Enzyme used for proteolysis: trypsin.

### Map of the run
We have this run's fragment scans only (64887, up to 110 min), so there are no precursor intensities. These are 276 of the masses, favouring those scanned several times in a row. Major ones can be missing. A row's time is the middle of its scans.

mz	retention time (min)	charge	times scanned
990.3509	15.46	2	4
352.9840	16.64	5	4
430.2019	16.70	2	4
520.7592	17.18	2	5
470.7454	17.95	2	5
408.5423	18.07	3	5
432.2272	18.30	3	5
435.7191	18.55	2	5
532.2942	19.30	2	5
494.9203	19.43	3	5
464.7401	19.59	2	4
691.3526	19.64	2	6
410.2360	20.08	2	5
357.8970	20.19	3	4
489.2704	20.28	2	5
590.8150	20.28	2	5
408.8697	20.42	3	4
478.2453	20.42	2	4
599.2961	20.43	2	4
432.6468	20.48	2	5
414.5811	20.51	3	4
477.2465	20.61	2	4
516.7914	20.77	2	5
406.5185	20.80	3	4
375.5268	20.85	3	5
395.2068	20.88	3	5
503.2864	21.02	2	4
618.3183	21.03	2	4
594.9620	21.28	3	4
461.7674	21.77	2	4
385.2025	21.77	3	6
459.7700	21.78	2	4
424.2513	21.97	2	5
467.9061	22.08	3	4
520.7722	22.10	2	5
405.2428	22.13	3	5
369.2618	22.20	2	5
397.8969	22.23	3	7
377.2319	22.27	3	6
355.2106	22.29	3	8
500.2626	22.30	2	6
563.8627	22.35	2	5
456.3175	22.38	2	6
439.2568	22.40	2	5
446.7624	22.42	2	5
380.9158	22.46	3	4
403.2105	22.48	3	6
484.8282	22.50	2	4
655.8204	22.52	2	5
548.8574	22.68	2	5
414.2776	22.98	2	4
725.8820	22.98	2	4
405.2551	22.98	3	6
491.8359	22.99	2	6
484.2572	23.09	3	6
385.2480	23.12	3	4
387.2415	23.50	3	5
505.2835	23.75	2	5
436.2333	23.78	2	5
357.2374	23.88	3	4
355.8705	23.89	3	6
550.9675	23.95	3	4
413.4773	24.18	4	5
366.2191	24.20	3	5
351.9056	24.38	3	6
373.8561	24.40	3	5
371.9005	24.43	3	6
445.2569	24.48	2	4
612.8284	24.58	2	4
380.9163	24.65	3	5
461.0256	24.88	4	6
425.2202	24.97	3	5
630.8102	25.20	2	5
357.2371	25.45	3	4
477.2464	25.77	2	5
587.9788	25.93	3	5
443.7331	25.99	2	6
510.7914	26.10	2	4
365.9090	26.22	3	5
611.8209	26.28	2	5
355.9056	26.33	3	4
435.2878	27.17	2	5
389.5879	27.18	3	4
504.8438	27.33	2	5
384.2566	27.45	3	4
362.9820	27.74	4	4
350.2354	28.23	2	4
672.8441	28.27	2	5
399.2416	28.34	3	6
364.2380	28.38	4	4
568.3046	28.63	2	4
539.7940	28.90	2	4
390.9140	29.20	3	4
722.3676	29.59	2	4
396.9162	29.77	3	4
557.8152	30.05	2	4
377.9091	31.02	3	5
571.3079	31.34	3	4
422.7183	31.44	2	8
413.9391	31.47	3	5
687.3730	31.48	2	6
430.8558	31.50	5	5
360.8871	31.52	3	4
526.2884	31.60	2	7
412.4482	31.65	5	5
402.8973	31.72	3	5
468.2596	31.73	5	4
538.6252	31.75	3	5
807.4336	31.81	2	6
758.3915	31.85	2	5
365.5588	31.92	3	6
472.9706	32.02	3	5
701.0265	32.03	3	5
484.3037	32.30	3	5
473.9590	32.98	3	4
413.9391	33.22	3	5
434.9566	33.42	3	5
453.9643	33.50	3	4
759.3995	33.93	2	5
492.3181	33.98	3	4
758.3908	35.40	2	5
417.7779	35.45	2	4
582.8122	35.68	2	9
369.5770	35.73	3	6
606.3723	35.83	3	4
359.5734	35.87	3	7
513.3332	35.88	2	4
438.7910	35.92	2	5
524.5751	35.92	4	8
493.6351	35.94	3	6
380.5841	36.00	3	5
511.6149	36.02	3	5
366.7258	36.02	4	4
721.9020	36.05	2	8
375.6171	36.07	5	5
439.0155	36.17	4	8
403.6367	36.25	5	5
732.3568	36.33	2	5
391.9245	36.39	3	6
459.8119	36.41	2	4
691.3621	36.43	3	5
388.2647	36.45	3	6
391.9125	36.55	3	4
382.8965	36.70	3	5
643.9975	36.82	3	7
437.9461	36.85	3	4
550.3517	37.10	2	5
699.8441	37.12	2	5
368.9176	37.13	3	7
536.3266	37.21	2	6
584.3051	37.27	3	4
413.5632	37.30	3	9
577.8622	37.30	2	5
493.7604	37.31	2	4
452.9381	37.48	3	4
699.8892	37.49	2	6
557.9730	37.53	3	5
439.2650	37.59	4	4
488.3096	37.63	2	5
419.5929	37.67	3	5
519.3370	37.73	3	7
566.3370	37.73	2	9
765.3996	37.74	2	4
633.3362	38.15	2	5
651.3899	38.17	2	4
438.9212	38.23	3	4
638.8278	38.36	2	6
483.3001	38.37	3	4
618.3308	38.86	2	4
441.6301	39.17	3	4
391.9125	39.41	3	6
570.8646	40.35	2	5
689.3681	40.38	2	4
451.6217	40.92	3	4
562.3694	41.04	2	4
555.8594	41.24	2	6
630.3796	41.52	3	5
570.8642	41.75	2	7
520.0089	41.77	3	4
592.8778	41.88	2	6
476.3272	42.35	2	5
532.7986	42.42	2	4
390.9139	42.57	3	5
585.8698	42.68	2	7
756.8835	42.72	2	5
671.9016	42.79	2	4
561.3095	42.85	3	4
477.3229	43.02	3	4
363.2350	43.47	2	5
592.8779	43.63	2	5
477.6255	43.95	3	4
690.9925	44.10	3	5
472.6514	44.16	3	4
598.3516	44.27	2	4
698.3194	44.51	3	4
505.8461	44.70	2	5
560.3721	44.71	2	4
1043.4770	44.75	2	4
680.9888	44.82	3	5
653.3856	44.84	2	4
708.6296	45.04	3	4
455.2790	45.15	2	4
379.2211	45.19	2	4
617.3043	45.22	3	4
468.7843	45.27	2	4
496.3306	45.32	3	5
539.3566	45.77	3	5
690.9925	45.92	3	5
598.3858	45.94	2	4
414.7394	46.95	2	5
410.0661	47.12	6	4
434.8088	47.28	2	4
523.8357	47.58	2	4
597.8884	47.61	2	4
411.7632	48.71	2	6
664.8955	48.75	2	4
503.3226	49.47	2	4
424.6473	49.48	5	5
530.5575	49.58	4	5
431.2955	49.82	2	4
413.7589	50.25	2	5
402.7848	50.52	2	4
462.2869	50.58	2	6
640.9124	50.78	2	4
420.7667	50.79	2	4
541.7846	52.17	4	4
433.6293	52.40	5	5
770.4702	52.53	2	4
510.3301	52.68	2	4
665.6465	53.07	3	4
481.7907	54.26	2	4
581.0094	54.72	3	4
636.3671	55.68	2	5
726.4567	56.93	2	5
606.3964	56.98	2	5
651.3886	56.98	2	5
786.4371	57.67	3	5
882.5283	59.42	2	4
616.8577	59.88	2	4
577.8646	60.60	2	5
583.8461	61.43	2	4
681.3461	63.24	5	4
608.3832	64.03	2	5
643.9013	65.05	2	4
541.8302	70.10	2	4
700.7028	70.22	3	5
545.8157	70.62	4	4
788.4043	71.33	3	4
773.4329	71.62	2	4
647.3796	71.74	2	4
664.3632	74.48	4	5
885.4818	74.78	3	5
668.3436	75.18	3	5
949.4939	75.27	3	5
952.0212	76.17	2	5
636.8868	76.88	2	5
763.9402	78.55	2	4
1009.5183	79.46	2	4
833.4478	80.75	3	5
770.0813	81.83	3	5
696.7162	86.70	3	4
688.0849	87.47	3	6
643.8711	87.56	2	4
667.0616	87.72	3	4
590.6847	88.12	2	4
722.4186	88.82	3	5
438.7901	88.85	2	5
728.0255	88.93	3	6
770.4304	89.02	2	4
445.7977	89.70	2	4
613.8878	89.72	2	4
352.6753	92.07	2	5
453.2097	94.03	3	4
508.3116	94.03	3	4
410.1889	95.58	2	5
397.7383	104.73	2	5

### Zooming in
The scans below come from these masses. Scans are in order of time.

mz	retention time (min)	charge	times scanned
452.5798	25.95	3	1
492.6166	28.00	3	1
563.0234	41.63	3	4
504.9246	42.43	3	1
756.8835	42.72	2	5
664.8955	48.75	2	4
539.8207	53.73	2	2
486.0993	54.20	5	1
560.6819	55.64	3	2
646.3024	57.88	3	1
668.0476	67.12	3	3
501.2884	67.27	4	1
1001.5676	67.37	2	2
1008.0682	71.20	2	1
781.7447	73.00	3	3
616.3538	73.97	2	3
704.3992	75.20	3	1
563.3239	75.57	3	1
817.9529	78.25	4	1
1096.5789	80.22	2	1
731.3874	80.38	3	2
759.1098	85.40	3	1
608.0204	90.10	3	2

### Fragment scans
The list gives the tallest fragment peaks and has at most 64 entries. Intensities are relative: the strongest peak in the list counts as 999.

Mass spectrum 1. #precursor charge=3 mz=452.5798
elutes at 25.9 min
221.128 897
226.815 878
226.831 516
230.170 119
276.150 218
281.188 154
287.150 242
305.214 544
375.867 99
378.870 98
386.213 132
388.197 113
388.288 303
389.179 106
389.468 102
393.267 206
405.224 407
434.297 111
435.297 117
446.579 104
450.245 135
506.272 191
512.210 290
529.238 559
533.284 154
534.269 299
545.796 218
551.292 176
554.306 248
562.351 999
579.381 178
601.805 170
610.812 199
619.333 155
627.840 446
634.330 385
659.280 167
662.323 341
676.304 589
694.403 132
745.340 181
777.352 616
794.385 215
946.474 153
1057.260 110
Top candidate: TFREQDQK[TMTpro]
Probability correct: 0.99
Fragment assignments:
221.128 897 a(2)
226.815 878 n/a
226.831 516 n/a
230.170 119 n/a
276.150 218 n/a
281.188 154 n/a
287.150 242 n/a
305.214 544 cleaved tag
375.867 99 n/a
378.870 98 n/a
386.213 132 n/a
388.197 113 b(3)-NH3
388.288 303 n/a
389.179 106 b(6)++
389.468 102 n/a
393.267 206 n/a
405.224 407 b(3)
434.297 111 y(1)-NH3
435.297 117 n/a
446.579 104 precursor-H2O+++
450.245 135 n/a
506.272 191 a(4)
512.210 290 n/a
529.238 559 REQD internal
533.284 154 n/a
534.269 299 b(4)
545.796 218 y(6)-NH3++
551.292 176 n/a
554.306 248 y(6)++
562.351 999 y(2)-NH3
579.381 178 y(2)
601.805 170 n/a
610.812 199 n/a
619.333 155 y(7)-NH3++
627.840 446 y(7)++
634.330 385 a(5)
659.280 167 n/a
662.323 341 b(5)
676.304 589 n/a
694.403 132 y(3)
745.340 181 n/a
777.352 616 b(6)
794.385 215 n/a
946.474 153 n/a
1057.260 110 n/a

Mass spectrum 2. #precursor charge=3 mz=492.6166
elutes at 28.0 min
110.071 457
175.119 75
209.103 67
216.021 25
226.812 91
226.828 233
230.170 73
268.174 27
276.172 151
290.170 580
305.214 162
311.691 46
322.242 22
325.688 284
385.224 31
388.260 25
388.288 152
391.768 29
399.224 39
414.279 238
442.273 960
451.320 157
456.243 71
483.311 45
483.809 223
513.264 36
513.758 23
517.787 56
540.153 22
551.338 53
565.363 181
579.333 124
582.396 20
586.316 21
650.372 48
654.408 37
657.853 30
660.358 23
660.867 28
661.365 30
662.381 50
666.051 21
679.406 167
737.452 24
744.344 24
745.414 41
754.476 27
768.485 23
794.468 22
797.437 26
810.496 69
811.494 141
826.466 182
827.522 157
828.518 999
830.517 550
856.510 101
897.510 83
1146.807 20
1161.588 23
Top candidate: [TMTpro]-HHAFNNK[TMTpro]
Probability correct: 0.99
Fragment assignments:
110.071 457 H immonium
175.119 75 n/a
209.103 67 HA internal
216.021 25 n/a
226.812 91 n/a
226.828 233 n/a
230.170 73 n/a
268.174 27 n/a
276.172 151 n/a
290.170 580 b(2)++
305.214 162 cleaved tag
311.691 46 n/a
322.242 22 n/a
325.688 284 b(3)++
385.224 31 n/a
388.260 25 n/a
388.288 152 n/a
391.768 29 n/a
399.224 39 b(4)++
414.279 238 a(1)
442.273 960 b(1)
451.320 157 y(1)
456.243 71 b(5)++
483.311 45 n/a
483.809 223 n/a
513.264 36 b(6)++
513.758 23 n/a
517.787 56 y(6)++
540.153 22 n/a
551.338 53 a(2)
565.363 181 y(2)
579.333 124 b(2)
582.396 20 n/a
586.316 21 n/a
650.372 48 b(3)
654.408 37 n/a
657.853 30 n/a
660.358 23 n/a
660.867 28 n/a
661.365 30 n/a
662.381 50 y(3)-NH3
666.051 21 n/a
679.406 167 y(3)
737.452 24 n/a
744.344 24 n/a
745.414 41 n/a
754.476 27 n/a
768.485 23 n/a
794.468 22 n/a
797.437 26 b(4)
810.496 69 n/a
811.494 141 n/a
826.466 182 n/a
827.522 157 n/a
828.518 999 n/a
830.517 550 n/a
856.510 101 n/a
897.510 83 y(5)
1146.807 20 n/a
1161.588 23 n/a

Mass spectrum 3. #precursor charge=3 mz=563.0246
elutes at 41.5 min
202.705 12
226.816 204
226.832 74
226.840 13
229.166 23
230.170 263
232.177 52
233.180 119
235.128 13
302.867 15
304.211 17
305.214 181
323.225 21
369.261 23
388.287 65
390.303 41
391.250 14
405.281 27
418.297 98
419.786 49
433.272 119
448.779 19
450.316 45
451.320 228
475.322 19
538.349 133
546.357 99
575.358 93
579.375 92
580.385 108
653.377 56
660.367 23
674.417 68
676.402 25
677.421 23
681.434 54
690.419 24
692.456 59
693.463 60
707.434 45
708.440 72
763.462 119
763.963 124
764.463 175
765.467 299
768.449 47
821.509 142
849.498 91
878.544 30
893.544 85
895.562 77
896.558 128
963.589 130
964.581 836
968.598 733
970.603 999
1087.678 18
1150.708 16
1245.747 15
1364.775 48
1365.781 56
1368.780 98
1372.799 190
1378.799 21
Top candidate: [TMTpro]-K[TMTpro]TPVDSK[TMTpro]
Probability correct: 0.90
Fragment assignments:
202.705 12 n/a
226.816 204 n/a
226.832 74 n/a
226.840 13 n/a
229.166 23 n/a
230.170 263 n/a
232.177 52 n/a
233.180 119 n/a
235.128 13 n/a
302.867 15 n/a
304.211 17 n/a
305.214 181 cleaved tag
323.225 21 n/a
369.261 23 b(1)++
388.287 65 n/a
390.303 41 n/a
391.250 14 n/a
405.281 27 n/a
418.297 98 n/a
419.786 49 b(2)++
433.272 119 n/a
448.779 19 n/a
450.316 45 n/a
451.320 228 y(1)
475.322 19 n/a
538.349 133 y(2)
546.357 99 n/a
575.358 93 b(5)++
579.375 92 n/a
580.385 108 n/a
653.377 56 y(3)
660.367 23 n/a
674.417 68 n/a
676.402 25 n/a
677.421 23 n/a
681.434 54 n/a
690.419 24 n/a
692.456 59 n/a
693.463 60 n/a
707.434 45 n/a
708.440 72 n/a
763.462 119 n/a
763.963 124 n/a
764.463 175 n/a
765.467 299 n/a
768.449 47 n/a
821.509 142 n/a
849.498 91 y(5)
878.544 30 n/a
893.544 85 n/a
895.562 77 n/a
896.558 128 n/a
963.589 130 n/a
964.581 836 n/a
968.598 733 n/a
970.603 999 n/a
1087.678 18 n/a
1150.708 16 n/a
1245.747 15 n/a
1364.775 48 n/a
1365.781 56 n/a
1368.780 98 n/a
1372.799 190 n/a
1378.799 21 n/a

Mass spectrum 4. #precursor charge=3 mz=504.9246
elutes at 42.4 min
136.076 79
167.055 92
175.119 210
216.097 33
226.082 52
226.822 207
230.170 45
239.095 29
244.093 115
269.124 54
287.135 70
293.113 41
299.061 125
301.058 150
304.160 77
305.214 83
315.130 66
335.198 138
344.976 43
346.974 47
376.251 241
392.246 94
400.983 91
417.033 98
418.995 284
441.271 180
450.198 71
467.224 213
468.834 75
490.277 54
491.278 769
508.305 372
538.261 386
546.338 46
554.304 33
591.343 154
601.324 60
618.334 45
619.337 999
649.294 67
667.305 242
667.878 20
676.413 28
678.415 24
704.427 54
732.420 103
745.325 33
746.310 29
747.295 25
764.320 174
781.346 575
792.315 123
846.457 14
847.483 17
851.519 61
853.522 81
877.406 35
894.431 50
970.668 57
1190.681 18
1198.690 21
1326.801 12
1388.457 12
Top candidate: [TMTpro]-ADQINEAYER
Probability correct: 0.99
Fragment assignments:
136.076 79 Y immonium
167.055 92 n/a
175.119 210 y(1)
216.097 33 DQ-CO internal
226.082 52 n/a
226.822 207 n/a
230.170 45 n/a
239.095 29 n/a
244.093 115 DQ internal
269.124 54 n/a
287.135 70 y(2)-NH3
293.113 41 YE internal
299.061 125 n/a
301.058 150 n/a
304.160 77 y(2)
305.214 83 cleaved tag
315.130 66 NEA internal
335.198 138 n/a
344.976 43 n/a
346.974 47 n/a
376.251 241 b(1)
392.246 94 n/a
400.983 91 n/a
417.033 98 n/a
418.995 284 n/a
441.271 180 n/a
450.198 71 y(3)-NH3
467.224 213 y(3)
468.834 75 n/a
490.277 54 n/a
491.278 769 b(2)
508.305 372 n/a
538.261 386 y(4)
546.338 46 n/a
554.304 33 n/a
591.343 154 a(3)
601.324 60 b(3)-H2O
618.334 45 n/a
619.337 999 b(3)
649.294 67 y(5)-H2O
667.305 242 y(5)
667.878 20 n/a
676.413 28 n/a
678.415 24 n/a
704.427 54 a(4)
732.420 103 b(4)
745.325 33 n/a
746.310 29 n/a
747.295 25 n/a
764.320 174 y(6)-NH3
781.346 575 y(6)
792.315 123 n/a
846.457 14 b(5)
847.483 17 n/a
851.519 61 n/a
853.522 81 n/a
877.406 35 y(7)-NH3
894.431 50 y(7)
970.668 57 n/a
1190.681 18 n/a
1198.690 21 n/a
1326.801 12 n/a
1388.457 12 n/a

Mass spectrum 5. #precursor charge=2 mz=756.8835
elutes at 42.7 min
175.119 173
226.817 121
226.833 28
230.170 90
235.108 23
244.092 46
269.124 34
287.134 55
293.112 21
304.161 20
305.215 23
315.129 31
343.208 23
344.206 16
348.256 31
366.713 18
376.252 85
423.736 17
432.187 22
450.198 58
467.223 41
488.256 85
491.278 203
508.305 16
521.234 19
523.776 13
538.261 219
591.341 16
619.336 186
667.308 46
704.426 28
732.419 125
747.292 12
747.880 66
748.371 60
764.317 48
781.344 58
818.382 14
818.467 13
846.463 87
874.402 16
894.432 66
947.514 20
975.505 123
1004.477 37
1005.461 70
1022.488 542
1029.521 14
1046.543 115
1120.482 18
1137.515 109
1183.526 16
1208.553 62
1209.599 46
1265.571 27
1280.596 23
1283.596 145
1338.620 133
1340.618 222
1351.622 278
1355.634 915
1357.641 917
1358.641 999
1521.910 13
The same neutral mass as scan 4, in a different charge state and at about the same time. The peaks in common include scan 4's b(5), y(1), y(2), y(3), y(4), y(5), y(6) and y(7).
Top candidate: [TMTpro]-ADQINEAYER
Probability correct: 0.99
Fragment assignments:
175.119 173 y(1)
226.817 121 n/a
226.833 28 n/a
230.170 90 n/a
235.108 23 n/a
244.092 46 n/a
269.124 34 n/a
287.134 55 y(2)-NH3
293.112 21 n/a
304.161 20 y(2)
305.215 23 cleaved tag
315.129 31 NEA internal
343.208 23 n/a
344.206 16 n/a
348.256 31 a(1)
366.713 18 n/a
376.252 85 b(1)
423.736 17 n/a
432.187 22 n/a
450.198 58 y(3)-NH3
467.223 41 y(3)
488.256 85 n/a
491.278 203 b(2)
508.305 16 n/a
521.234 19 y(4)-NH3
523.776 13 n/a
538.261 219 y(4)
591.341 16 a(3)
619.336 186 b(3)
667.308 46 y(5)
704.426 28 a(4)
732.419 125 b(4)
747.292 12 n/a
747.880 66 precursor-H2O++
748.371 60 precursor-NH3++
764.317 48 y(6)-NH3
781.344 58 y(6)
818.382 14 n/a
818.467 13 a(5)
846.463 87 b(5)
874.402 16 n/a
894.432 66 y(7)
947.514 20 a(6)
975.505 123 b(6)
1004.477 37 y(8)-H2O
1005.461 70 y(8)-NH3
1022.488 542 y(8)
1029.521 14 b(7)-NH3
1046.543 115 b(7)
1120.482 18 y(9)-NH3
1137.515 109 y(9)
1183.526 16 n/a
1208.553 62 n/a
1209.599 46 b(8)
1265.571 27 n/a
1280.596 23 n/a
1283.596 145 n/a
1338.620 133 n/a
1340.618 222 n/a
1351.622 278 n/a
1355.634 915 n/a
1357.641 917 n/a
1358.641 999 n/a
1521.910 13 n/a

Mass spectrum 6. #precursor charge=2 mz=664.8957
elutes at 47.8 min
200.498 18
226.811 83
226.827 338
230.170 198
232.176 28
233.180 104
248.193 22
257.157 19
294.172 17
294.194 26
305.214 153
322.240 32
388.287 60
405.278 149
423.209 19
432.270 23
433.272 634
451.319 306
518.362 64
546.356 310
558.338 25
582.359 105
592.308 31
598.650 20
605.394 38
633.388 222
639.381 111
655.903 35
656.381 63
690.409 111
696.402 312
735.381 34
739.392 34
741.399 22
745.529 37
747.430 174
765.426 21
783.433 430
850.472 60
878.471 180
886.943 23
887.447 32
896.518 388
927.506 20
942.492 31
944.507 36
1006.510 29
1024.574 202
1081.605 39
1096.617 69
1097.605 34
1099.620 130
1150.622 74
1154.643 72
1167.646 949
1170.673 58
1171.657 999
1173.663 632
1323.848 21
Top candidate: [TMTpro]-QLSGGMK[TMTpro]
Probability correct: 0.99
Fragment assignments:
200.498 18 n/a
226.811 83 n/a
226.827 338 n/a
230.170 198 n/a
232.176 28 n/a
233.180 104 n/a
248.193 22 n/a
257.157 19 n/a
294.172 17 n/a
294.194 26 n/a
305.214 153 cleaved tag
322.240 32 n/a
388.287 60 n/a
405.278 149 a(1)
423.209 19 n/a
432.270 23 n/a
433.272 634 b(1)
451.319 306 y(1)
518.362 64 a(2)
546.356 310 b(2)
558.338 25 n/a
582.359 105 y(2)
592.308 31 n/a
598.650 20 n/a
605.394 38 a(3)
633.388 222 b(3)
639.381 111 y(3)
655.903 35 n/a
656.381 63 precursor-NH3++
690.409 111 b(4)
696.402 312 y(4)
735.381 34 n/a
739.392 34 n/a
741.399 22 n/a
745.529 37 n/a
747.430 174 b(5)
765.426 21 y(5)-H2O
783.433 430 y(5)
850.472 60 a(6)
878.471 180 b(6)
886.943 23 n/a
887.447 32 n/a
896.518 388 y(6)
927.506 20 n/a
942.492 31 n/a
944.507 36 n/a
1006.510 29 n/a
1024.574 202 n/a
1081.605 39 n/a
1096.617 69 n/a
1097.605 34 n/a
1099.620 130 n/a
1150.622 74 n/a
1154.643 72 n/a
1167.646 949 n/a
1170.673 58 n/a
1171.657 999 n/a
1173.663 632 n/a
1323.848 21 n/a

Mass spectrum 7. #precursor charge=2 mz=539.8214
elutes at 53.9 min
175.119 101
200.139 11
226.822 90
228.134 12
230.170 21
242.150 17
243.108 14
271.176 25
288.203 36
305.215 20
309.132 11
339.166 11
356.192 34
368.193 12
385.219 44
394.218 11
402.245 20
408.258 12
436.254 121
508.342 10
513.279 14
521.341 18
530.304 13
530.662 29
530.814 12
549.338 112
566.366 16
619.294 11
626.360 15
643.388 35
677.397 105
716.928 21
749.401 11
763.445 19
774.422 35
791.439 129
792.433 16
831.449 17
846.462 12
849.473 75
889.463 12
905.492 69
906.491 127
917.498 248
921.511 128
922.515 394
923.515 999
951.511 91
Top candidate: [TMTpro]-MAAVNLR
Probability correct: 0.25
Not ruled out: [TMTpro]-MIQAGVR, probability 0.05; something unlisted, probability 0.70
More than one peptide fits the precursor and some of the fragments.
Fragment assignments for the leading candidate:
175.119 101 y(1)
200.139 11 n/a
226.822 90 n/a
228.134 12 n/a
230.170 21 n/a
242.150 17 AAV internal
243.108 14 n/a
271.176 25 y(2)-NH3
288.203 36 y(2)
305.215 20 cleaved tag
309.132 11 n/a
339.166 11 n/a
356.192 34 AAVN internal
368.193 12 n/a
385.219 44 y(3)-NH3
394.218 11 n/a
402.245 20 y(3)
408.258 12 a(1)
436.254 121 b(1)
508.342 10 n/a
513.279 14 n/a
521.341 18 n/a
530.304 13 n/a
530.662 29 n/a
530.814 12 precursor-H2O++
549.338 112 n/a
566.366 16 n/a
619.294 11 n/a
626.360 15 y(6)-NH3
643.388 35 y(6)
677.397 105 b(4)
716.928 21 n/a
749.401 11 n/a
763.445 19 a(5)
774.422 35 n/a
791.439 129 b(5)
792.433 16 n/a
831.449 17 n/a
846.462 12 n/a
849.473 75 n/a
889.463 12 n/a
905.492 69 n/a
906.491 127 n/a
917.498 248 n/a
921.511 128 n/a
922.515 394 n/a
923.515 999 n/a
951.511 91 n/a

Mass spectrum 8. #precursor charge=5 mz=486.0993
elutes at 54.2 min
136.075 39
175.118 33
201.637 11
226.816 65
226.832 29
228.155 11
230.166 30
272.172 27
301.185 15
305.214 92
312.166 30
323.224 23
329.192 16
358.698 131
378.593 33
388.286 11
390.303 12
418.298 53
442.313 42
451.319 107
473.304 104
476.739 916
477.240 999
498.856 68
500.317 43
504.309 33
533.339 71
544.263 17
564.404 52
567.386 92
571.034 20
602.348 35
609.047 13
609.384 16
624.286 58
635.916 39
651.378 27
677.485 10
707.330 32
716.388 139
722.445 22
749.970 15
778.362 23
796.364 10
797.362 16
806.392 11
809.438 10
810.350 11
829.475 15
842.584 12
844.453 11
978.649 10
Top candidate: [TMTpro]-PAENIVEVHHLK[TMTpro]K[TMTpro]
Probability correct: 0.99
Fragment assignments:
136.075 39 n/a
175.118 33 n/a
201.637 11 n/a
226.816 65 n/a
226.832 29 n/a
228.155 11 n/a
230.166 30 n/a
272.172 27 n/a
301.185 15 n/a
305.214 92 cleaved tag
312.166 30 n/a
323.224 23 n/a
329.192 16 n/a
358.698 131 n/a
378.593 33 y(4)+++
388.286 11 n/a
390.303 12 n/a
418.298 53 n/a
442.313 42 y(2)++
451.319 107 y(1)
473.304 104 b(2)
476.739 916 n/a
477.240 999 n/a
498.856 68 y(3)++
500.317 43 y(7)+++
504.309 33 n/a
533.339 71 y(8)+++
544.263 17 n/a
564.404 52 n/a
567.386 92 y(4)++
571.034 20 y(9)+++
602.348 35 b(3)
609.047 13 y(10)+++
609.384 16 y(10)+++ 13C
624.286 58 n/a
635.916 39 y(5)++
651.378 27 n/a
677.485 10 n/a
707.330 32 n/a
716.388 139 b(4)
722.445 22 n/a
749.970 15 y(7)++
778.362 23 n/a
796.364 10 n/a
797.362 16 n/a
806.392 11 n/a
809.438 10 n/a
810.350 11 n/a
829.475 15 b(5)
842.584 12 n/a
844.453 11 n/a
978.649 10 n/a

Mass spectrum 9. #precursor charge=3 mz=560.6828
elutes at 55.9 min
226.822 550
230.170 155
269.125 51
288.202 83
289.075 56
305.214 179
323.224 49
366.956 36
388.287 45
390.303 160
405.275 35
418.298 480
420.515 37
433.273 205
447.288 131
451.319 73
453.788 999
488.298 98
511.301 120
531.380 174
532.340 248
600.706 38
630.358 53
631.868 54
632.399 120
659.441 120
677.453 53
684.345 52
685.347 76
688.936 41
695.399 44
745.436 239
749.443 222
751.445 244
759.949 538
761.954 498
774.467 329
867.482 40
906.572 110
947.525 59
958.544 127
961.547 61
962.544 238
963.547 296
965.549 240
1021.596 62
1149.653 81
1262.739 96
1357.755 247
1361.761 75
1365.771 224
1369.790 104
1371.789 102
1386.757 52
Top candidate: [TMTpro]-ILQDGK[TMTpro]LER
Probability correct: 0.99
Fragment assignments:
226.822 550 n/a
230.170 155 n/a
269.125 51 n/a
288.202 83 n/a
289.075 56 n/a
305.214 179 cleaved tag
323.224 49 n/a
366.956 36 n/a
388.287 45 n/a
390.303 160 a(1)
405.275 35 n/a
418.298 480 b(1)
420.515 37 n/a
433.273 205 n/a
447.288 131 n/a
451.319 73 n/a
453.788 999 y(5)++
488.298 98 n/a
511.301 120 y(6)++
531.380 174 b(2)
532.340 248 n/a
600.706 38 n/a
630.358 53 n/a
631.868 54 y(8)++
632.399 120 b(6)++
659.441 120 b(3)
677.453 53 n/a
684.345 52 n/a
685.347 76 n/a
688.936 41 b(7)++
695.399 44 n/a
745.436 239 n/a
749.443 222 n/a
751.445 244 n/a
759.949 538 n/a
761.954 498 n/a
774.467 329 b(4)
867.482 40 n/a
906.572 110 y(5)
947.525 59 n/a
958.544 127 n/a
961.547 61 n/a
962.544 238 n/a
963.547 296 n/a
965.549 240 n/a
1021.596 62 y(6)
1149.653 81 y(7)
1262.739 96 y(8)
1357.755 247 n/a
1361.761 75 n/a
1365.771 224 n/a
1369.790 104 n/a
1371.789 102 n/a
1386.757 52 n/a

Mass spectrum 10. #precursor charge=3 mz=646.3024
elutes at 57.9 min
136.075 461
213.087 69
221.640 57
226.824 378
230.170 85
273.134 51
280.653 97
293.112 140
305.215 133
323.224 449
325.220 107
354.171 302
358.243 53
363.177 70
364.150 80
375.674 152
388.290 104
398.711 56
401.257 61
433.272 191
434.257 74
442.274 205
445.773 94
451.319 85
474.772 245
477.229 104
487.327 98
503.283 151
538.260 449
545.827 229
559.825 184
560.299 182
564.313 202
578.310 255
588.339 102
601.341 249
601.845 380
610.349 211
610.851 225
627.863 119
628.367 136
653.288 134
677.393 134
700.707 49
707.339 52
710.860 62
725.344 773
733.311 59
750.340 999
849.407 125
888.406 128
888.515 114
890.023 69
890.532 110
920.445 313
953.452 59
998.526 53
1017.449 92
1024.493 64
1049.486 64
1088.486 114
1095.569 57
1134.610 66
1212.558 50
Top candidate: [TMTpro]-EGSM[Oxidation]YEAVPDFSER
Probability correct: 0.99
Fragment assignments:
136.075 461 Y immonium
213.087 69 PD internal
221.640 57 n/a
226.824 378 n/a
230.170 85 n/a
273.134 51 n/a
280.653 97 n/a
293.112 140 YE internal
305.215 133 cleaved tag
323.224 449 n/a
325.220 107 n/a
354.171 302 n/a
358.243 53 n/a
363.177 70 n/a
364.150 80 YEA internal
375.674 152 y(6)++
388.290 104 n/a
398.711 56 n/a
401.257 61 n/a
433.272 191 n/a
434.257 74 b(1)
442.274 205 n/a
445.773 94 n/a
451.319 85 n/a
474.772 245 n/a
477.229 104 n/a
487.327 98 n/a
503.283 151 n/a
538.260 449 y(4)
545.827 229 n/a
559.825 184 n/a
560.299 182 b(3)-H2O
564.313 202 n/a
578.310 255 b(3)
588.339 102 n/a
601.341 249 n/a
601.845 380 n/a
610.349 211 n/a
610.851 225 n/a
627.863 119 n/a
628.367 136 n/a
653.288 134 y(5)
677.393 134 n/a
700.707 49 n/a
707.339 52 b(4)-H2O
710.860 62 n/a
725.344 773 b(4)
733.311 59 y(6)-NH3
750.340 999 y(6)
849.407 125 y(7)
888.406 128 b(5)
888.515 114 n/a
890.023 69 n/a
890.532 110 n/a
920.445 313 y(8)
953.452 59 b(6)-CH4SO
998.526 53 n/a
1017.449 92 b(6)
1024.493 64 b(7)-CH4SO
1049.486 64 y(9)
1088.486 114 b(7)
1095.569 57 n/a
1134.610 66 n/a
1212.558 50 y(10)

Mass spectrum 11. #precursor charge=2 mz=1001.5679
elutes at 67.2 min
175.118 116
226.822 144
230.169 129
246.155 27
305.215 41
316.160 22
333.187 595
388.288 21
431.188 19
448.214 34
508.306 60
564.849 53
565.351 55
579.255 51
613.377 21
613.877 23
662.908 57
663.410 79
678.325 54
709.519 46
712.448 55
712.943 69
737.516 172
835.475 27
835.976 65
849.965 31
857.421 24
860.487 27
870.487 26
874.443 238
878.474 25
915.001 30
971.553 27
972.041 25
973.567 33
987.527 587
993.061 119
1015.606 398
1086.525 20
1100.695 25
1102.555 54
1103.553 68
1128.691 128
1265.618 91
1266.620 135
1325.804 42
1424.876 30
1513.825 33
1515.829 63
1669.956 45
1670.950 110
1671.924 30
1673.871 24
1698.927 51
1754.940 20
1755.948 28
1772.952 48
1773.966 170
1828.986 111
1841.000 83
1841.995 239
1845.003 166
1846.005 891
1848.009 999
Top candidate: [TMTpro]-K[TMTpro]YDIPVVMDSAR
Probability correct: 0.99
Fragment assignments:
175.118 116 y(1)
226.822 144 n/a
230.169 129 n/a
246.155 27 y(2)
305.215 41 cleaved tag
316.160 22 y(3)-NH3
333.187 595 y(3)
388.288 21 n/a
431.188 19 y(4)-NH3
448.214 34 y(4)
508.306 60 n/a
564.849 53 n/a
565.351 55 n/a
579.255 51 y(5)
613.377 21 n/a
613.877 23 n/a
662.908 57 b(6)++
663.410 79 b(6)++ 13C
678.325 54 y(6)
709.519 46 a(1)
712.448 55 b(7)++
712.943 69 b(7)++ 13C
737.516 172 b(1)
835.475 27 b(9)++
835.976 65 n/a
849.965 31 n/a
857.421 24 y(8)-NH3
860.487 27 n/a
870.487 26 b(10)-NH3++
874.443 238 y(8)
878.474 25 n/a
915.001 30 n/a
971.553 27 n/a
972.041 25 n/a
973.567 33 n/a
987.527 587 y(9)
993.061 119 precursor-NH3++
1015.606 398 b(3)
1086.525 20 n/a
1100.695 25 a(4)
1102.555 54 y(10)
1103.553 68 y(10) 13C
1128.691 128 b(4)
1265.618 91 y(11)
1266.620 135 y(11) 13C
1325.804 42 n/a
1424.876 30 n/a
1513.825 33 n/a
1515.829 63 n/a
1669.956 45 b(9)
1670.950 110 n/a
1671.924 30 n/a
1673.871 24 n/a
1698.927 51 n/a
1754.940 20 n/a
1755.948 28 n/a
1772.952 48 n/a
1773.966 170 n/a
1828.986 111 n/a
1841.000 83 n/a
1841.995 239 n/a
1845.003 166 n/a
1846.005 891 n/a
1848.009 999 n/a

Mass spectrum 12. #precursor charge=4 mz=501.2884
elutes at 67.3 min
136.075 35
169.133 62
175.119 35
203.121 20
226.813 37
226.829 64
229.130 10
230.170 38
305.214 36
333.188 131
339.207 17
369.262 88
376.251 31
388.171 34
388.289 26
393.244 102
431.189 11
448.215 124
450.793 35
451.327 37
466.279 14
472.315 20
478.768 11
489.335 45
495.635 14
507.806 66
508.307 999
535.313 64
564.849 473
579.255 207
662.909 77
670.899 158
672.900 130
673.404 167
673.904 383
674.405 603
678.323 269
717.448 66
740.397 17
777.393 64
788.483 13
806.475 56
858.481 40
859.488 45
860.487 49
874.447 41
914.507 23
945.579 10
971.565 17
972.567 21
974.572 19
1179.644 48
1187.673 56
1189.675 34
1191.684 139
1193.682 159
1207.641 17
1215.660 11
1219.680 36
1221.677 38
The same neutral mass as scan 11, in a different charge state and at about the same time. Recurring here: scan 11's b(6)++, y(1), y(3), y(4), y(5), y(6) and y(8).
Top candidate: [TMTpro]-K[TMTpro]YDIPVVMDSAR
Probability correct: 0.99
Fragment assignments:
136.075 35 Y immonium
169.133 62 n/a
175.119 35 y(1)
203.121 20 n/a
226.813 37 n/a
226.829 64 n/a
229.130 10 y(2)-NH3
230.170 38 n/a
305.214 36 cleaved tag
333.188 131 y(3)
339.207 17 n/a
369.262 88 b(1)++
376.251 31 n/a
388.171 34 n/a
388.289 26 n/a
393.244 102 n/a
431.189 11 y(4)-NH3
448.215 124 y(4)
450.793 35 b(2)++
451.327 37 n/a
466.279 14 n/a
472.315 20 n/a
478.768 11 n/a
489.335 45 n/a
495.635 14 n/a
507.806 66 n/a
508.307 999 b(3)++
535.313 64 n/a
564.849 473 b(4)++
579.255 207 y(5)
662.909 77 b(6)++
670.899 158 n/a
672.900 130 n/a
673.404 167 n/a
673.904 383 n/a
674.405 603 n/a
678.323 269 y(6)
717.448 66 n/a
740.397 17 n/a
777.393 64 y(7)
788.483 13 n/a
806.475 56 n/a
858.481 40 n/a
859.488 45 n/a
860.487 49 n/a
874.447 41 y(8)
914.507 23 b(11)++
945.579 10 n/a
971.565 17 n/a
972.567 21 n/a
974.572 19 n/a
1179.644 48 n/a
1187.673 56 n/a
1189.675 34 n/a
1191.684 139 n/a
1193.682 159 n/a
1207.641 17 n/a
1215.660 11 n/a
1219.680 36 n/a
1221.677 38 n/a

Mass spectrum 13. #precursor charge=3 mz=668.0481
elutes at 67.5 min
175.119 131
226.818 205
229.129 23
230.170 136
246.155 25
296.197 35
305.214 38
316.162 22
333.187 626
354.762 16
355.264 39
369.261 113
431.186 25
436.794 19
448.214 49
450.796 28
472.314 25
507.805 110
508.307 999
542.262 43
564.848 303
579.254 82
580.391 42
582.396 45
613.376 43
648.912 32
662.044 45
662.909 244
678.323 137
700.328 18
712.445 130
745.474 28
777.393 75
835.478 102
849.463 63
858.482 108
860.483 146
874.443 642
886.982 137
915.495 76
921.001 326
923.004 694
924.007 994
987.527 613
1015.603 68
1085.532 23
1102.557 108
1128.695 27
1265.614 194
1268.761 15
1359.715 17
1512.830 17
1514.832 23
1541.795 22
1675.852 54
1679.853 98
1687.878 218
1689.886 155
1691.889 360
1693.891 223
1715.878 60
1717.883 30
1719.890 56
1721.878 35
The same neutral mass as scan 11, in a different charge state and at about the same time. Recurring here: scan 11's y(3), y(4), y(5), y(6), y(8), y(9), y(10) and y(11).
Top candidate: [TMTpro]-K[TMTpro]YDIPVVMDSAR
Probability correct: 0.99
Fragment assignments:
175.119 131 y(1)
226.818 205 n/a
229.129 23 y(2)-NH3
230.170 136 n/a
246.155 25 y(2)
296.197 35 PVV internal
305.214 38 cleaved tag
316.162 22 y(3)-NH3
333.187 626 y(3)
354.762 16 n/a
355.264 39 n/a
369.261 113 b(1)++
431.186 25 y(4)-NH3
436.794 19 n/a
448.214 49 y(4)
450.796 28 b(2)++
472.314 25 n/a
507.805 110 n/a
508.307 999 b(3)++
542.262 43 PVVMD internal
564.848 303 b(4)++
579.254 82 y(5)
580.391 42 n/a
582.396 45 n/a
613.376 43 b(5)++
648.912 32 n/a
662.044 45 precursor-H2O+++
662.909 244 b(6)++
678.323 137 y(6)
700.328 18 n/a
712.445 130 b(7)++
745.474 28 n/a
777.393 75 y(7)
835.478 102 b(9)++
849.463 63 n/a
858.482 108 n/a
860.483 146 n/a
874.443 642 y(8)
886.982 137 n/a
915.495 76 n/a
921.001 326 n/a
923.004 694 n/a
924.007 994 n/a
987.527 613 y(9)
1015.603 68 b(3)
1085.532 23 y(10)-NH3
1102.557 108 y(10)
1128.695 27 b(4)
1265.614 194 y(11)
1268.761 15 n/a
1359.715 17 n/a
1512.830 17 n/a
1514.832 23 n/a
1541.795 22 n/a
1675.852 54 n/a
1679.853 98 n/a
1687.878 218 n/a
1689.886 155 n/a
1691.889 360 n/a
1693.891 223 n/a
1715.878 60 n/a
1717.883 30 n/a
1719.890 56 n/a
1721.878 35 n/a

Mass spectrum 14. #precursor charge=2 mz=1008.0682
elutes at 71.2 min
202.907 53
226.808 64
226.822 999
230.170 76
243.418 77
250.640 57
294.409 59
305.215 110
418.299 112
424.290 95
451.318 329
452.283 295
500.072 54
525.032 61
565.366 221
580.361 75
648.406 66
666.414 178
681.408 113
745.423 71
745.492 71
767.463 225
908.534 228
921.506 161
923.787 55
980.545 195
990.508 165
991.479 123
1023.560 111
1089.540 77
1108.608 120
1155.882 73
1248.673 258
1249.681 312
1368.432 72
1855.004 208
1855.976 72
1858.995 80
Top candidate: [TMTpro]-FLTTPQDGGLTEK[TMTpro]
Probability correct: 0.99
Fragment assignments:
202.907 53 n/a
226.808 64 n/a
226.822 999 n/a
230.170 76 n/a
243.418 77 n/a
250.640 57 n/a
294.409 59 n/a
305.215 110 cleaved tag
418.299 112 n/a
424.290 95 a(1)
451.318 329 y(1)
452.283 295 b(1)
500.072 54 n/a
525.032 61 n/a
565.366 221 b(2)
580.361 75 y(2)
648.406 66 b(3)-H2O
666.414 178 b(3)
681.408 113 y(3)
745.423 71 n/a
745.492 71 n/a
767.463 225 b(4)
908.534 228 y(6)
921.506 161 n/a
923.787 55 n/a
980.545 195 n/a
990.508 165 n/a
991.479 123 n/a
1023.560 111 y(7)
1089.540 77 n/a
1108.608 120 n/a
1155.882 73 n/a
1248.673 258 y(9)
1249.681 312 y(9) 13C
1368.432 72 n/a
1855.004 208 n/a
1855.976 72 n/a
1858.995 80 n/a

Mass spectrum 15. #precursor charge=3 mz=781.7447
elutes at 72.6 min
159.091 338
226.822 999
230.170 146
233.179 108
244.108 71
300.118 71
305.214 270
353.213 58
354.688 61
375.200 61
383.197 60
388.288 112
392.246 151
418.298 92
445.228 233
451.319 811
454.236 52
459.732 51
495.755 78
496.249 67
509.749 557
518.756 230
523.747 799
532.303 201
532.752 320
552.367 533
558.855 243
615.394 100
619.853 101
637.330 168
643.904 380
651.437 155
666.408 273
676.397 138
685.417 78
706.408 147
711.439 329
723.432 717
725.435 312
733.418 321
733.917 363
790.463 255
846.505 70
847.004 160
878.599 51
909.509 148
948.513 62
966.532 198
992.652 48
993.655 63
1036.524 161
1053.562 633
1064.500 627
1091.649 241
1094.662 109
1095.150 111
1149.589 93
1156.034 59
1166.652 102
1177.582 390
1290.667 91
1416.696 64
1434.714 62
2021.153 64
Top candidate: no peptide assigned

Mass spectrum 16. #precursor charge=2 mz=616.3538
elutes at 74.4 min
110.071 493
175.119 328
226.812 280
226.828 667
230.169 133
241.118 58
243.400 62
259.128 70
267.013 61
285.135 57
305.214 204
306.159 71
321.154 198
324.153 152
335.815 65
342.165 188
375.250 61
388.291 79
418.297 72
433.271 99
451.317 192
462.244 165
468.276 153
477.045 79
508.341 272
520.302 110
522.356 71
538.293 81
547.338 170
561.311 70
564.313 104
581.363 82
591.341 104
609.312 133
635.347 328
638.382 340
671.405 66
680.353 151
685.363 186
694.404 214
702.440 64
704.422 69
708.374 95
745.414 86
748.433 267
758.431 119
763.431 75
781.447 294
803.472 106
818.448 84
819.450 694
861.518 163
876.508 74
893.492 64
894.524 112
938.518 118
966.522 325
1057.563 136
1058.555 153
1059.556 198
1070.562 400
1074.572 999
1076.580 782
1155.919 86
Top candidate: [TMTpro]-LEFSIYR
Probability correct: 0.90
Fragment assignments:
110.071 493 n/a
175.119 328 y(1)
226.812 280 n/a
226.828 667 n/a
230.169 133 n/a
241.118 58 n/a
243.400 62 n/a
259.128 70 n/a
267.013 61 n/a
285.135 57 n/a
305.214 204 cleaved tag
306.159 71 n/a
321.154 198 y(2)-NH3
324.153 152 n/a
335.815 65 n/a
342.165 188 n/a
375.250 61 n/a
388.291 79 n/a
418.297 72 b(1)
433.271 99 n/a
451.317 192 n/a
462.244 165 n/a
468.276 153 n/a
477.045 79 n/a
508.341 272 n/a
520.302 110 n/a
522.356 71 n/a
538.293 81 y(4)
547.338 170 b(2)
561.311 70 n/a
564.313 104 n/a
581.363 82 n/a
591.341 104 n/a
609.312 133 n/a
635.347 328 n/a
638.382 340 n/a
671.405 66 n/a
680.353 151 n/a
685.363 186 y(5)
694.404 214 b(3)
702.440 64 n/a
704.422 69 n/a
708.374 95 n/a
745.414 86 n/a
748.433 267 n/a
758.431 119 n/a
763.431 75 b(4)-H2O
781.447 294 b(4)
803.472 106 n/a
818.448 84 n/a
819.450 694 n/a
861.518 163 n/a
876.508 74 b(5)-H2O
893.492 64 n/a
894.524 112 b(5)
938.518 118 n/a
966.522 325 n/a
1057.563 136 n/a
1058.555 153 n/a
1059.556 198 n/a
1070.562 400 n/a
1074.572 999 n/a
1076.580 782 n/a
1155.919 86 n/a
Probably mixed in: [TMTpro]-YIGVSNETAFGVMR [z=3] - 306.159 (y(2)), 462.244 (y(4)), 581.363 (b(2)), 609.312 (y(5)), 638.382 (b(3)), 680.353 (y(6)), 938.518 (b(6))

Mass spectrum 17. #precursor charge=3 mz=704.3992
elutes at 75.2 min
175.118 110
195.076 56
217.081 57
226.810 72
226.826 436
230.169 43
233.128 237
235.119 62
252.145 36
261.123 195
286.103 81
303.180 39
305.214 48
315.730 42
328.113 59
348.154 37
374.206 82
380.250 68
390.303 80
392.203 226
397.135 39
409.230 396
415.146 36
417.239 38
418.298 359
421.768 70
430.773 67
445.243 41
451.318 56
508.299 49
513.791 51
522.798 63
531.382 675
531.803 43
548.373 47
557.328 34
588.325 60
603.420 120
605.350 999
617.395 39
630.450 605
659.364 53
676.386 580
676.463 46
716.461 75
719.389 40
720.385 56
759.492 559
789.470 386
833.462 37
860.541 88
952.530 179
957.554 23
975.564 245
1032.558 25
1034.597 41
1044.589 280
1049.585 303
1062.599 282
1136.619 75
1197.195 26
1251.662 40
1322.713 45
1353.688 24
Top candidate: [TMTpro]-LLVETDSPYLAPVPHR
Probability correct: 0.99
Fragment assignments:
175.118 110 y(1)
195.076 56 n/a
217.081 57 TD internal
226.810 72 n/a
226.826 436 n/a
230.169 43 n/a
233.128 237 PY-CO internal
235.119 62 PH internal
252.145 36 n/a
261.123 195 PY internal
286.103 81 n/a
303.180 39 y(5)++
305.214 48 cleaved tag
315.730 42 n/a
328.113 59 n/a
348.154 37 SPY internal
374.206 82 PYL internal
380.250 68 n/a
390.303 80 a(1)
392.203 226 y(3)-NH3
397.135 39 n/a
409.230 396 y(3)
415.146 36 n/a
417.239 38 n/a
418.298 359 b(1)
421.768 70 n/a
430.773 67 n/a
445.243 41 PYLA internal
451.318 56 n/a
508.299 49 y(4)
513.791 51 n/a
522.798 63 n/a
531.382 675 b(2)
531.803 43 n/a
548.373 47 n/a
557.328 34 n/a
588.325 60 y(5)-NH3
603.420 120 n/a
605.350 999 y(5)
617.395 39 n/a
630.450 605 b(3)
659.364 53 y(6)-NH3
676.386 580 y(6)
676.463 46 n/a
716.461 75 n/a
719.389 40 n/a
720.385 56 n/a
759.492 559 b(4)
789.470 386 y(7)
833.462 37 n/a
860.541 88 b(5)
952.530 179 y(8)
957.554 23 b(6)-H2O
975.564 245 b(6)
1032.558 25 y(9)-NH3
1034.597 41 a(7)
1044.589 280 b(7)-H2O
1049.585 303 y(9)
1062.599 282 b(7)
1136.619 75 y(10)
1197.195 26 n/a
1251.662 40 n/a
1322.713 45 b(9)
1353.688 24 n/a

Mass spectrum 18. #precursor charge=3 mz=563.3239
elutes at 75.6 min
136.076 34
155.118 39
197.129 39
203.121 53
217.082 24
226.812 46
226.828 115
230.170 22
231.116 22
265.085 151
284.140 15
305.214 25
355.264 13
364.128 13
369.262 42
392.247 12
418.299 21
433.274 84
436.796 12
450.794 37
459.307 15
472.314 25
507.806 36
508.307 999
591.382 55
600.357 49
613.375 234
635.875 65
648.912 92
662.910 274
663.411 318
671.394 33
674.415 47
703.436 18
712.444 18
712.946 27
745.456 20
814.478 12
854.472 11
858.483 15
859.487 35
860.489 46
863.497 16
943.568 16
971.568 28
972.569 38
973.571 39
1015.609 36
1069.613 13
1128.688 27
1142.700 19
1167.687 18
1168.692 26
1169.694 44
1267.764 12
Against scan 11, this peptide measures about 314.17 Da lighter. Shared peaks include that scan's b(3), b(4), b(6)++ and b(7)++. Shifted by that mass: that scan's y(5) to 265.085 (y(2) here).
Top candidate: [TMTpro]-K[TMTpro]YDIPVVMD
Probability correct: 0.99
Fragment assignments:
136.076 34 Y immonium
155.118 39 n/a
197.129 39 PV internal
203.121 53 VM-CO internal
217.082 24 n/a
226.812 46 n/a
226.828 115 n/a
230.170 22 n/a
231.116 22 VM internal
265.085 151 y(2)
284.140 15 n/a
305.214 25 cleaved tag
355.264 13 n/a
364.128 13 n/a
369.262 42 b(1)++
392.247 12 n/a
418.299 21 n/a
433.274 84 n/a
436.796 12 n/a
450.794 37 b(2)++
459.307 15 n/a
472.314 25 n/a
507.806 36 n/a
508.307 999 b(3)++
591.382 55 n/a
600.357 49 n/a
613.375 234 b(5)++
635.875 65 n/a
648.912 92 n/a
662.910 274 b(6)++
663.411 318 b(6)++ 13C
671.394 33 n/a
674.415 47 n/a
703.436 18 b(7)-H2O++
712.444 18 b(7)++
712.946 27 b(7)++ 13C
745.456 20 n/a
814.478 12 n/a
854.472 11 n/a
858.483 15 n/a
859.487 35 n/a
860.489 46 n/a
863.497 16 n/a
943.568 16 n/a
971.568 28 n/a
972.569 38 n/a
973.571 39 n/a
1015.609 36 b(3)
1069.613 13 n/a
1128.688 27 b(4)
1142.700 19 n/a
1167.687 18 n/a
1168.692 26 n/a
1169.694 44 n/a
1267.764 12 n/a

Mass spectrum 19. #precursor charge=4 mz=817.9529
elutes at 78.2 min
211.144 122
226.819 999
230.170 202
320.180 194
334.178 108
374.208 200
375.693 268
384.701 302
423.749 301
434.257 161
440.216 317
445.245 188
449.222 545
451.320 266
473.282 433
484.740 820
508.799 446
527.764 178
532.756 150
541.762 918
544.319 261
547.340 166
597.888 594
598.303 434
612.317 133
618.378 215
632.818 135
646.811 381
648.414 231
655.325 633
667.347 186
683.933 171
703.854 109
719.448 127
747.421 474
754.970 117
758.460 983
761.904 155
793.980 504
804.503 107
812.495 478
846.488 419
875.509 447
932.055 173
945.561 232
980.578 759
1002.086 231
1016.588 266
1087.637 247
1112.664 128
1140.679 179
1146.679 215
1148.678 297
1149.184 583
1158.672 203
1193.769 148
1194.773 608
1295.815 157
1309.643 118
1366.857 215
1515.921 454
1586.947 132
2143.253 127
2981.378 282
Top candidate: [TMTpro]-AD[Dehydrated]GHTEANLNPLYAPQAGELLSLK[TMTpro]R
Probability correct: 0.35
Not ruled out: something unlisted, probability 0.65
Fragment assignments:
211.144 122 PL internal
226.819 999 n/a
230.170 202 n/a
320.180 194 n/a
334.178 108 b(4)++
374.208 200 PLY internal
375.693 268 b(5)-H2O++
384.701 302 b(5)++
423.749 301 n/a
434.257 161 n/a
440.216 317 b(6)-H2O++
445.245 188 PLYA internal
449.222 545 b(6)++
451.320 266 n/a
473.282 433 n/a
484.740 820 b(7)++
508.799 446 n/a
527.764 178 n/a
532.756 150 b(8)-H2O++
541.762 918 b(8)++
544.319 261 n/a
547.340 166 n/a
597.888 594 n/a
598.303 434 b(9)++
612.317 133 n/a
618.378 215 n/a
632.818 135 n/a
646.811 381 b(10)-NH3++
648.414 231 n/a
655.325 633 b(10)++
667.347 186 b(4)
683.933 171 n/a
703.854 109 b(11)++
719.448 127 n/a
747.421 474 n/a
754.970 117 n/a
758.460 983 y(11)++
761.904 155 n/a
793.980 504 y(12)++
804.503 107 n/a
812.495 478 n/a
846.488 419 n/a
875.509 447 y(13)++
932.055 173 y(14)++
945.561 232 n/a
980.578 759 y(15)++
1002.086 231 n/a
1016.588 266 n/a
1087.637 247 n/a
1112.664 128 n/a
1140.679 179 n/a
1146.679 215 n/a
1148.678 297 n/a
1149.184 583 n/a
1158.672 203 n/a
1193.769 148 n/a
1194.773 608 n/a
1295.815 157 n/a
1309.643 118 b(10)
1366.857 215 n/a
1515.921 454 y(11)
1586.947 132 y(12)
2143.253 127 n/a
2981.378 282 n/a

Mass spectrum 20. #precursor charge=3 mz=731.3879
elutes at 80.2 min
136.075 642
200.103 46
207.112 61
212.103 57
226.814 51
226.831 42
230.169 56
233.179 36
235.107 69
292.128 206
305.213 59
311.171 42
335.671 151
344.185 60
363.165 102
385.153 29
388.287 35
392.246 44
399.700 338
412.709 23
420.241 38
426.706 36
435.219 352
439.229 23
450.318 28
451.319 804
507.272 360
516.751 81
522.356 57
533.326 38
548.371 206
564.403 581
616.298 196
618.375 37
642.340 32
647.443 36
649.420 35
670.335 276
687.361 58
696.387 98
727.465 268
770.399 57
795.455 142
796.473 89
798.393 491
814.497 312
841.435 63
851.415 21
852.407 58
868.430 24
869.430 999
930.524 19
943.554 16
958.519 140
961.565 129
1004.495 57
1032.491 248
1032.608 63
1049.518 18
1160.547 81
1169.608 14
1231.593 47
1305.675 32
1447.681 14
Top candidate: [TMTpro]-SDYQAYQAFSYLK[TMTpro]
Probability correct: 0.99
Fragment assignments:
136.075 642 Y immonium
200.103 46 QA internal
207.112 61 AY-CO internal
212.103 57 n/a
226.814 51 n/a
226.831 42 n/a
230.169 56 n/a
233.179 36 n/a
235.107 69 AY internal
292.128 206 YQ internal
305.213 59 cleaved tag
311.171 42 n/a
335.671 151 n/a
344.185 60 n/a
363.165 102 YQA internal
385.153 29 n/a
388.287 35 n/a
392.246 44 b(1)
399.700 338 n/a
412.709 23 n/a
420.241 38 n/a
426.706 36 n/a
435.219 352 n/a
439.229 23 n/a
450.318 28 n/a
451.319 804 y(1)
507.272 360 b(2)
516.751 81 n/a
522.356 57 n/a
533.326 38 n/a
548.371 206 n/a
564.403 581 y(2)
616.298 196 n/a
618.375 37 n/a
642.340 32 a(3)
647.443 36 n/a
649.420 35 n/a
670.335 276 b(3)
687.361 58 n/a
696.387 98 n/a
727.465 268 y(3)
770.399 57 a(4)
795.455 142 n/a
796.473 89 n/a
798.393 491 b(4)
814.497 312 y(4)
841.435 63 a(5)
851.415 21 b(5)-H2O
852.407 58 b(5)-NH3
868.430 24 n/a
869.430 999 b(5)
930.524 19 n/a
943.554 16 y(5)-H2O
958.519 140 n/a
961.565 129 y(5)
1004.495 57 a(6)
1032.491 248 b(6)
1032.608 63 y(6)
1049.518 18 n/a
1160.547 81 b(7)
1169.608 14 n/a
1231.593 47 b(8)
1305.675 32 n/a
1447.681 14 b(10)-H2O
Probably mixed in: [TMTpro]-DIYVYPNVQFTPK[TMTpro] [z=3] - 533.326 (b(2)), 548.371 (y(2)), 649.420 (y(3)), 696.387 (b(3)), 795.455 (b(4)), 958.519 (b(5)), 1169.608 (b(7))

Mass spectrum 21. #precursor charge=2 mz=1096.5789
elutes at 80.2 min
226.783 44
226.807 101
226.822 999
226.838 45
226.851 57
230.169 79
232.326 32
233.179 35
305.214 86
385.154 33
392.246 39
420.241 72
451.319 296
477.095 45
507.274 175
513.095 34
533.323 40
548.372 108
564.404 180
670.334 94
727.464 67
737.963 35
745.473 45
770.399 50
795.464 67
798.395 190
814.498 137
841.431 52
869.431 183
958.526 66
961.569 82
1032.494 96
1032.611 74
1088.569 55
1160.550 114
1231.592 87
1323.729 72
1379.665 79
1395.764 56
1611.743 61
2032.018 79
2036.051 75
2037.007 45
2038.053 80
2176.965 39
The same neutral mass as scan 20, in a different charge state and at about the same time. Shared peaks include scan 20's b(7), b(8), y(1), y(2), y(3), y(4), y(5) and y(6).
Top candidate: [TMTpro]-SDYQAYQAFSYLK[TMTpro]
Probability correct: 0.99
Fragment assignments:
226.783 44 n/a
226.807 101 n/a
226.822 999 n/a
226.838 45 n/a
226.851 57 n/a
230.169 79 n/a
232.326 32 n/a
233.179 35 n/a
305.214 86 cleaved tag
385.154 33 n/a
392.246 39 b(1)
420.241 72 n/a
451.319 296 y(1)
477.095 45 n/a
507.274 175 b(2)
513.095 34 n/a
533.323 40 n/a
548.372 108 n/a
564.404 180 y(2)
670.334 94 b(3)
727.464 67 y(3)
737.963 35 n/a
745.473 45 n/a
770.399 50 a(4)
795.464 67 n/a
798.395 190 b(4)
814.498 137 y(4)
841.431 52 a(5)
869.431 183 b(5)
958.526 66 n/a
961.569 82 y(5)
1032.494 96 b(6)
1032.611 74 y(6)
1088.569 55 n/a
1160.550 114 b(7)
1231.592 87 b(8)
1323.729 72 y(8)
1379.665 79 n/a
1395.764 56 n/a
1611.743 61 n/a
2032.018 79 n/a
2036.051 75 n/a
2037.007 45 n/a
2038.053 80 n/a
2176.965 39 n/a

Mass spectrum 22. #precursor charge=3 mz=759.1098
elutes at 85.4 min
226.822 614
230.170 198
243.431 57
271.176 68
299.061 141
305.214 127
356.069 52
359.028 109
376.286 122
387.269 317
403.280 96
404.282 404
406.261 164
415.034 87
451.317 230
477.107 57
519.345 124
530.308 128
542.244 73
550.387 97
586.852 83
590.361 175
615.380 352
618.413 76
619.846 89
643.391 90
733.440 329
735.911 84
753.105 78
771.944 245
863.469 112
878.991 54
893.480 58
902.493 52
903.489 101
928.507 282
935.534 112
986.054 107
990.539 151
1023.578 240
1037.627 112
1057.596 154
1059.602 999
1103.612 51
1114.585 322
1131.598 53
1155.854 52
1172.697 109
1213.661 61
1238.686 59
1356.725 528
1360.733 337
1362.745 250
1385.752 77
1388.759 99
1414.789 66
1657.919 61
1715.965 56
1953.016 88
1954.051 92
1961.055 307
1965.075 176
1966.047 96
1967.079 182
Top candidate: unknown

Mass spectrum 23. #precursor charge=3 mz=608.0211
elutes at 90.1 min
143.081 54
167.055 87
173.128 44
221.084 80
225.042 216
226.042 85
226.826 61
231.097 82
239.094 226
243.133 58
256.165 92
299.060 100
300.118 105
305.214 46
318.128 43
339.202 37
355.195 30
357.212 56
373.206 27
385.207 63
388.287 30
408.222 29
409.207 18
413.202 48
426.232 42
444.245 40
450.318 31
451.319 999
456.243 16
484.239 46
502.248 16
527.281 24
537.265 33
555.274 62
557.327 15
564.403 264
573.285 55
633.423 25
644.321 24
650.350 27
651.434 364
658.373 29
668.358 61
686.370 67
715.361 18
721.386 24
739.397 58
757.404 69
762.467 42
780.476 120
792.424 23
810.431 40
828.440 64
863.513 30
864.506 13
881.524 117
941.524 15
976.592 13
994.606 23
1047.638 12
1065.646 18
Top candidate: AALESTLAAITESLK[TMTpro]
Probability correct: 0.99
Fragment assignments:
143.081 54 b(2)
167.055 87 n/a
173.128 44 n/a
221.084 80 n/a
225.042 216 n/a
226.042 85 n/a
226.826 61 n/a
231.097 82 TE internal
239.094 226 n/a
243.133 58 LE internal
256.165 92 b(3)
299.060 100 n/a
300.118 105 EST-H2O internal
305.214 46 cleaved tag
318.128 43 EST internal
339.202 37 n/a
355.195 30 n/a
357.212 56 a(4)
373.206 27 STLA internal
385.207 63 b(4)
388.287 30 n/a
408.222 29 n/a
409.207 18 n/a
413.202 48 n/a
426.232 42 n/a
444.245 40 n/a
450.318 31 n/a
451.319 999 y(1)
456.243 16 n/a
484.239 46 n/a
502.248 16 n/a
527.281 24 n/a
537.265 33 n/a
555.274 62 b(6)-H2O
557.327 15 n/a
564.403 264 y(2)
573.285 55 b(6)
633.423 25 y(3)-H2O
644.321 24 n/a
650.350 27 n/a
651.434 364 y(3)
658.373 29 a(7)
668.358 61 b(7)-H2O
686.370 67 b(7)
715.361 18 n/a
721.386 24 n/a
739.397 58 b(8)-H2O
757.404 69 b(8)
762.467 42 y(4)-H2O
780.476 120 y(4)
792.424 23 n/a
810.431 40 b(9)-H2O
828.440 64 b(9)
863.513 30 y(5)-H2O
864.506 13 n/a
881.524 117 y(5)
941.524 15 b(10)
976.592 13 y(6)-H2O
994.606 23 y(6)
1047.638 12 y(7)-H2O
1065.646 18 y(7)

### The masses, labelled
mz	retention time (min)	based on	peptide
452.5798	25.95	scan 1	TFREQDQK[TMTpro]
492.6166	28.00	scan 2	[TMTpro]-HHAFNNK[TMTpro]
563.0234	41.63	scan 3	[TMTpro]-K[TMTpro]TPVDSK[TMTpro]
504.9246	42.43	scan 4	[TMTpro]-ADQINEAYER
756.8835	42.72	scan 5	[TMTpro]-ADQINEAYER
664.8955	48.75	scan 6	[TMTpro]-QLSGGMK[TMTpro]
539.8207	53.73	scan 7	[TMTpro]-MAAVNLR (only a guess)
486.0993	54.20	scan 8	[TMTpro]-PAENIVEVHHLK[TMTpro]K[TMTpro]
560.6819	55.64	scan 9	[TMTpro]-ILQDGK[TMTpro]LER
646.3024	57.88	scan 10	[TMTpro]-EGSM[Oxidation]YEAVPDFSER
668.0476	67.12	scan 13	[TMTpro]-K[TMTpro]YDIPVVMDSAR
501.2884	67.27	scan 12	[TMTpro]-K[TMTpro]YDIPVVMDSAR
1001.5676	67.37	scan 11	[TMTpro]-K[TMTpro]YDIPVVMDSAR
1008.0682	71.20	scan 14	[TMTpro]-FLTTPQDGGLTEK[TMTpro]
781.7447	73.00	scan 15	no label
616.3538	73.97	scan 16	[TMTpro]-LEFSIYR
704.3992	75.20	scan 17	[TMTpro]-LLVETDSPYLAPVPHR
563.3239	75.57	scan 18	[TMTpro]-K[TMTpro]YDIPVVMD
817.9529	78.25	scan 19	[TMTpro]-AD[Dehydrated]GHTEANLNPLYAPQAGELLSLK[TMTpro]R (only a guess)
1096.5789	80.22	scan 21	[TMTpro]-SDYQAYQAFSYLK[TMTpro]
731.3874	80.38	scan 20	[TMTpro]-SDYQAYQAFSYLK[TMTpro]
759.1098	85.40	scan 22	no label
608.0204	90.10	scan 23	AALESTLAAITESLK[TMTpro]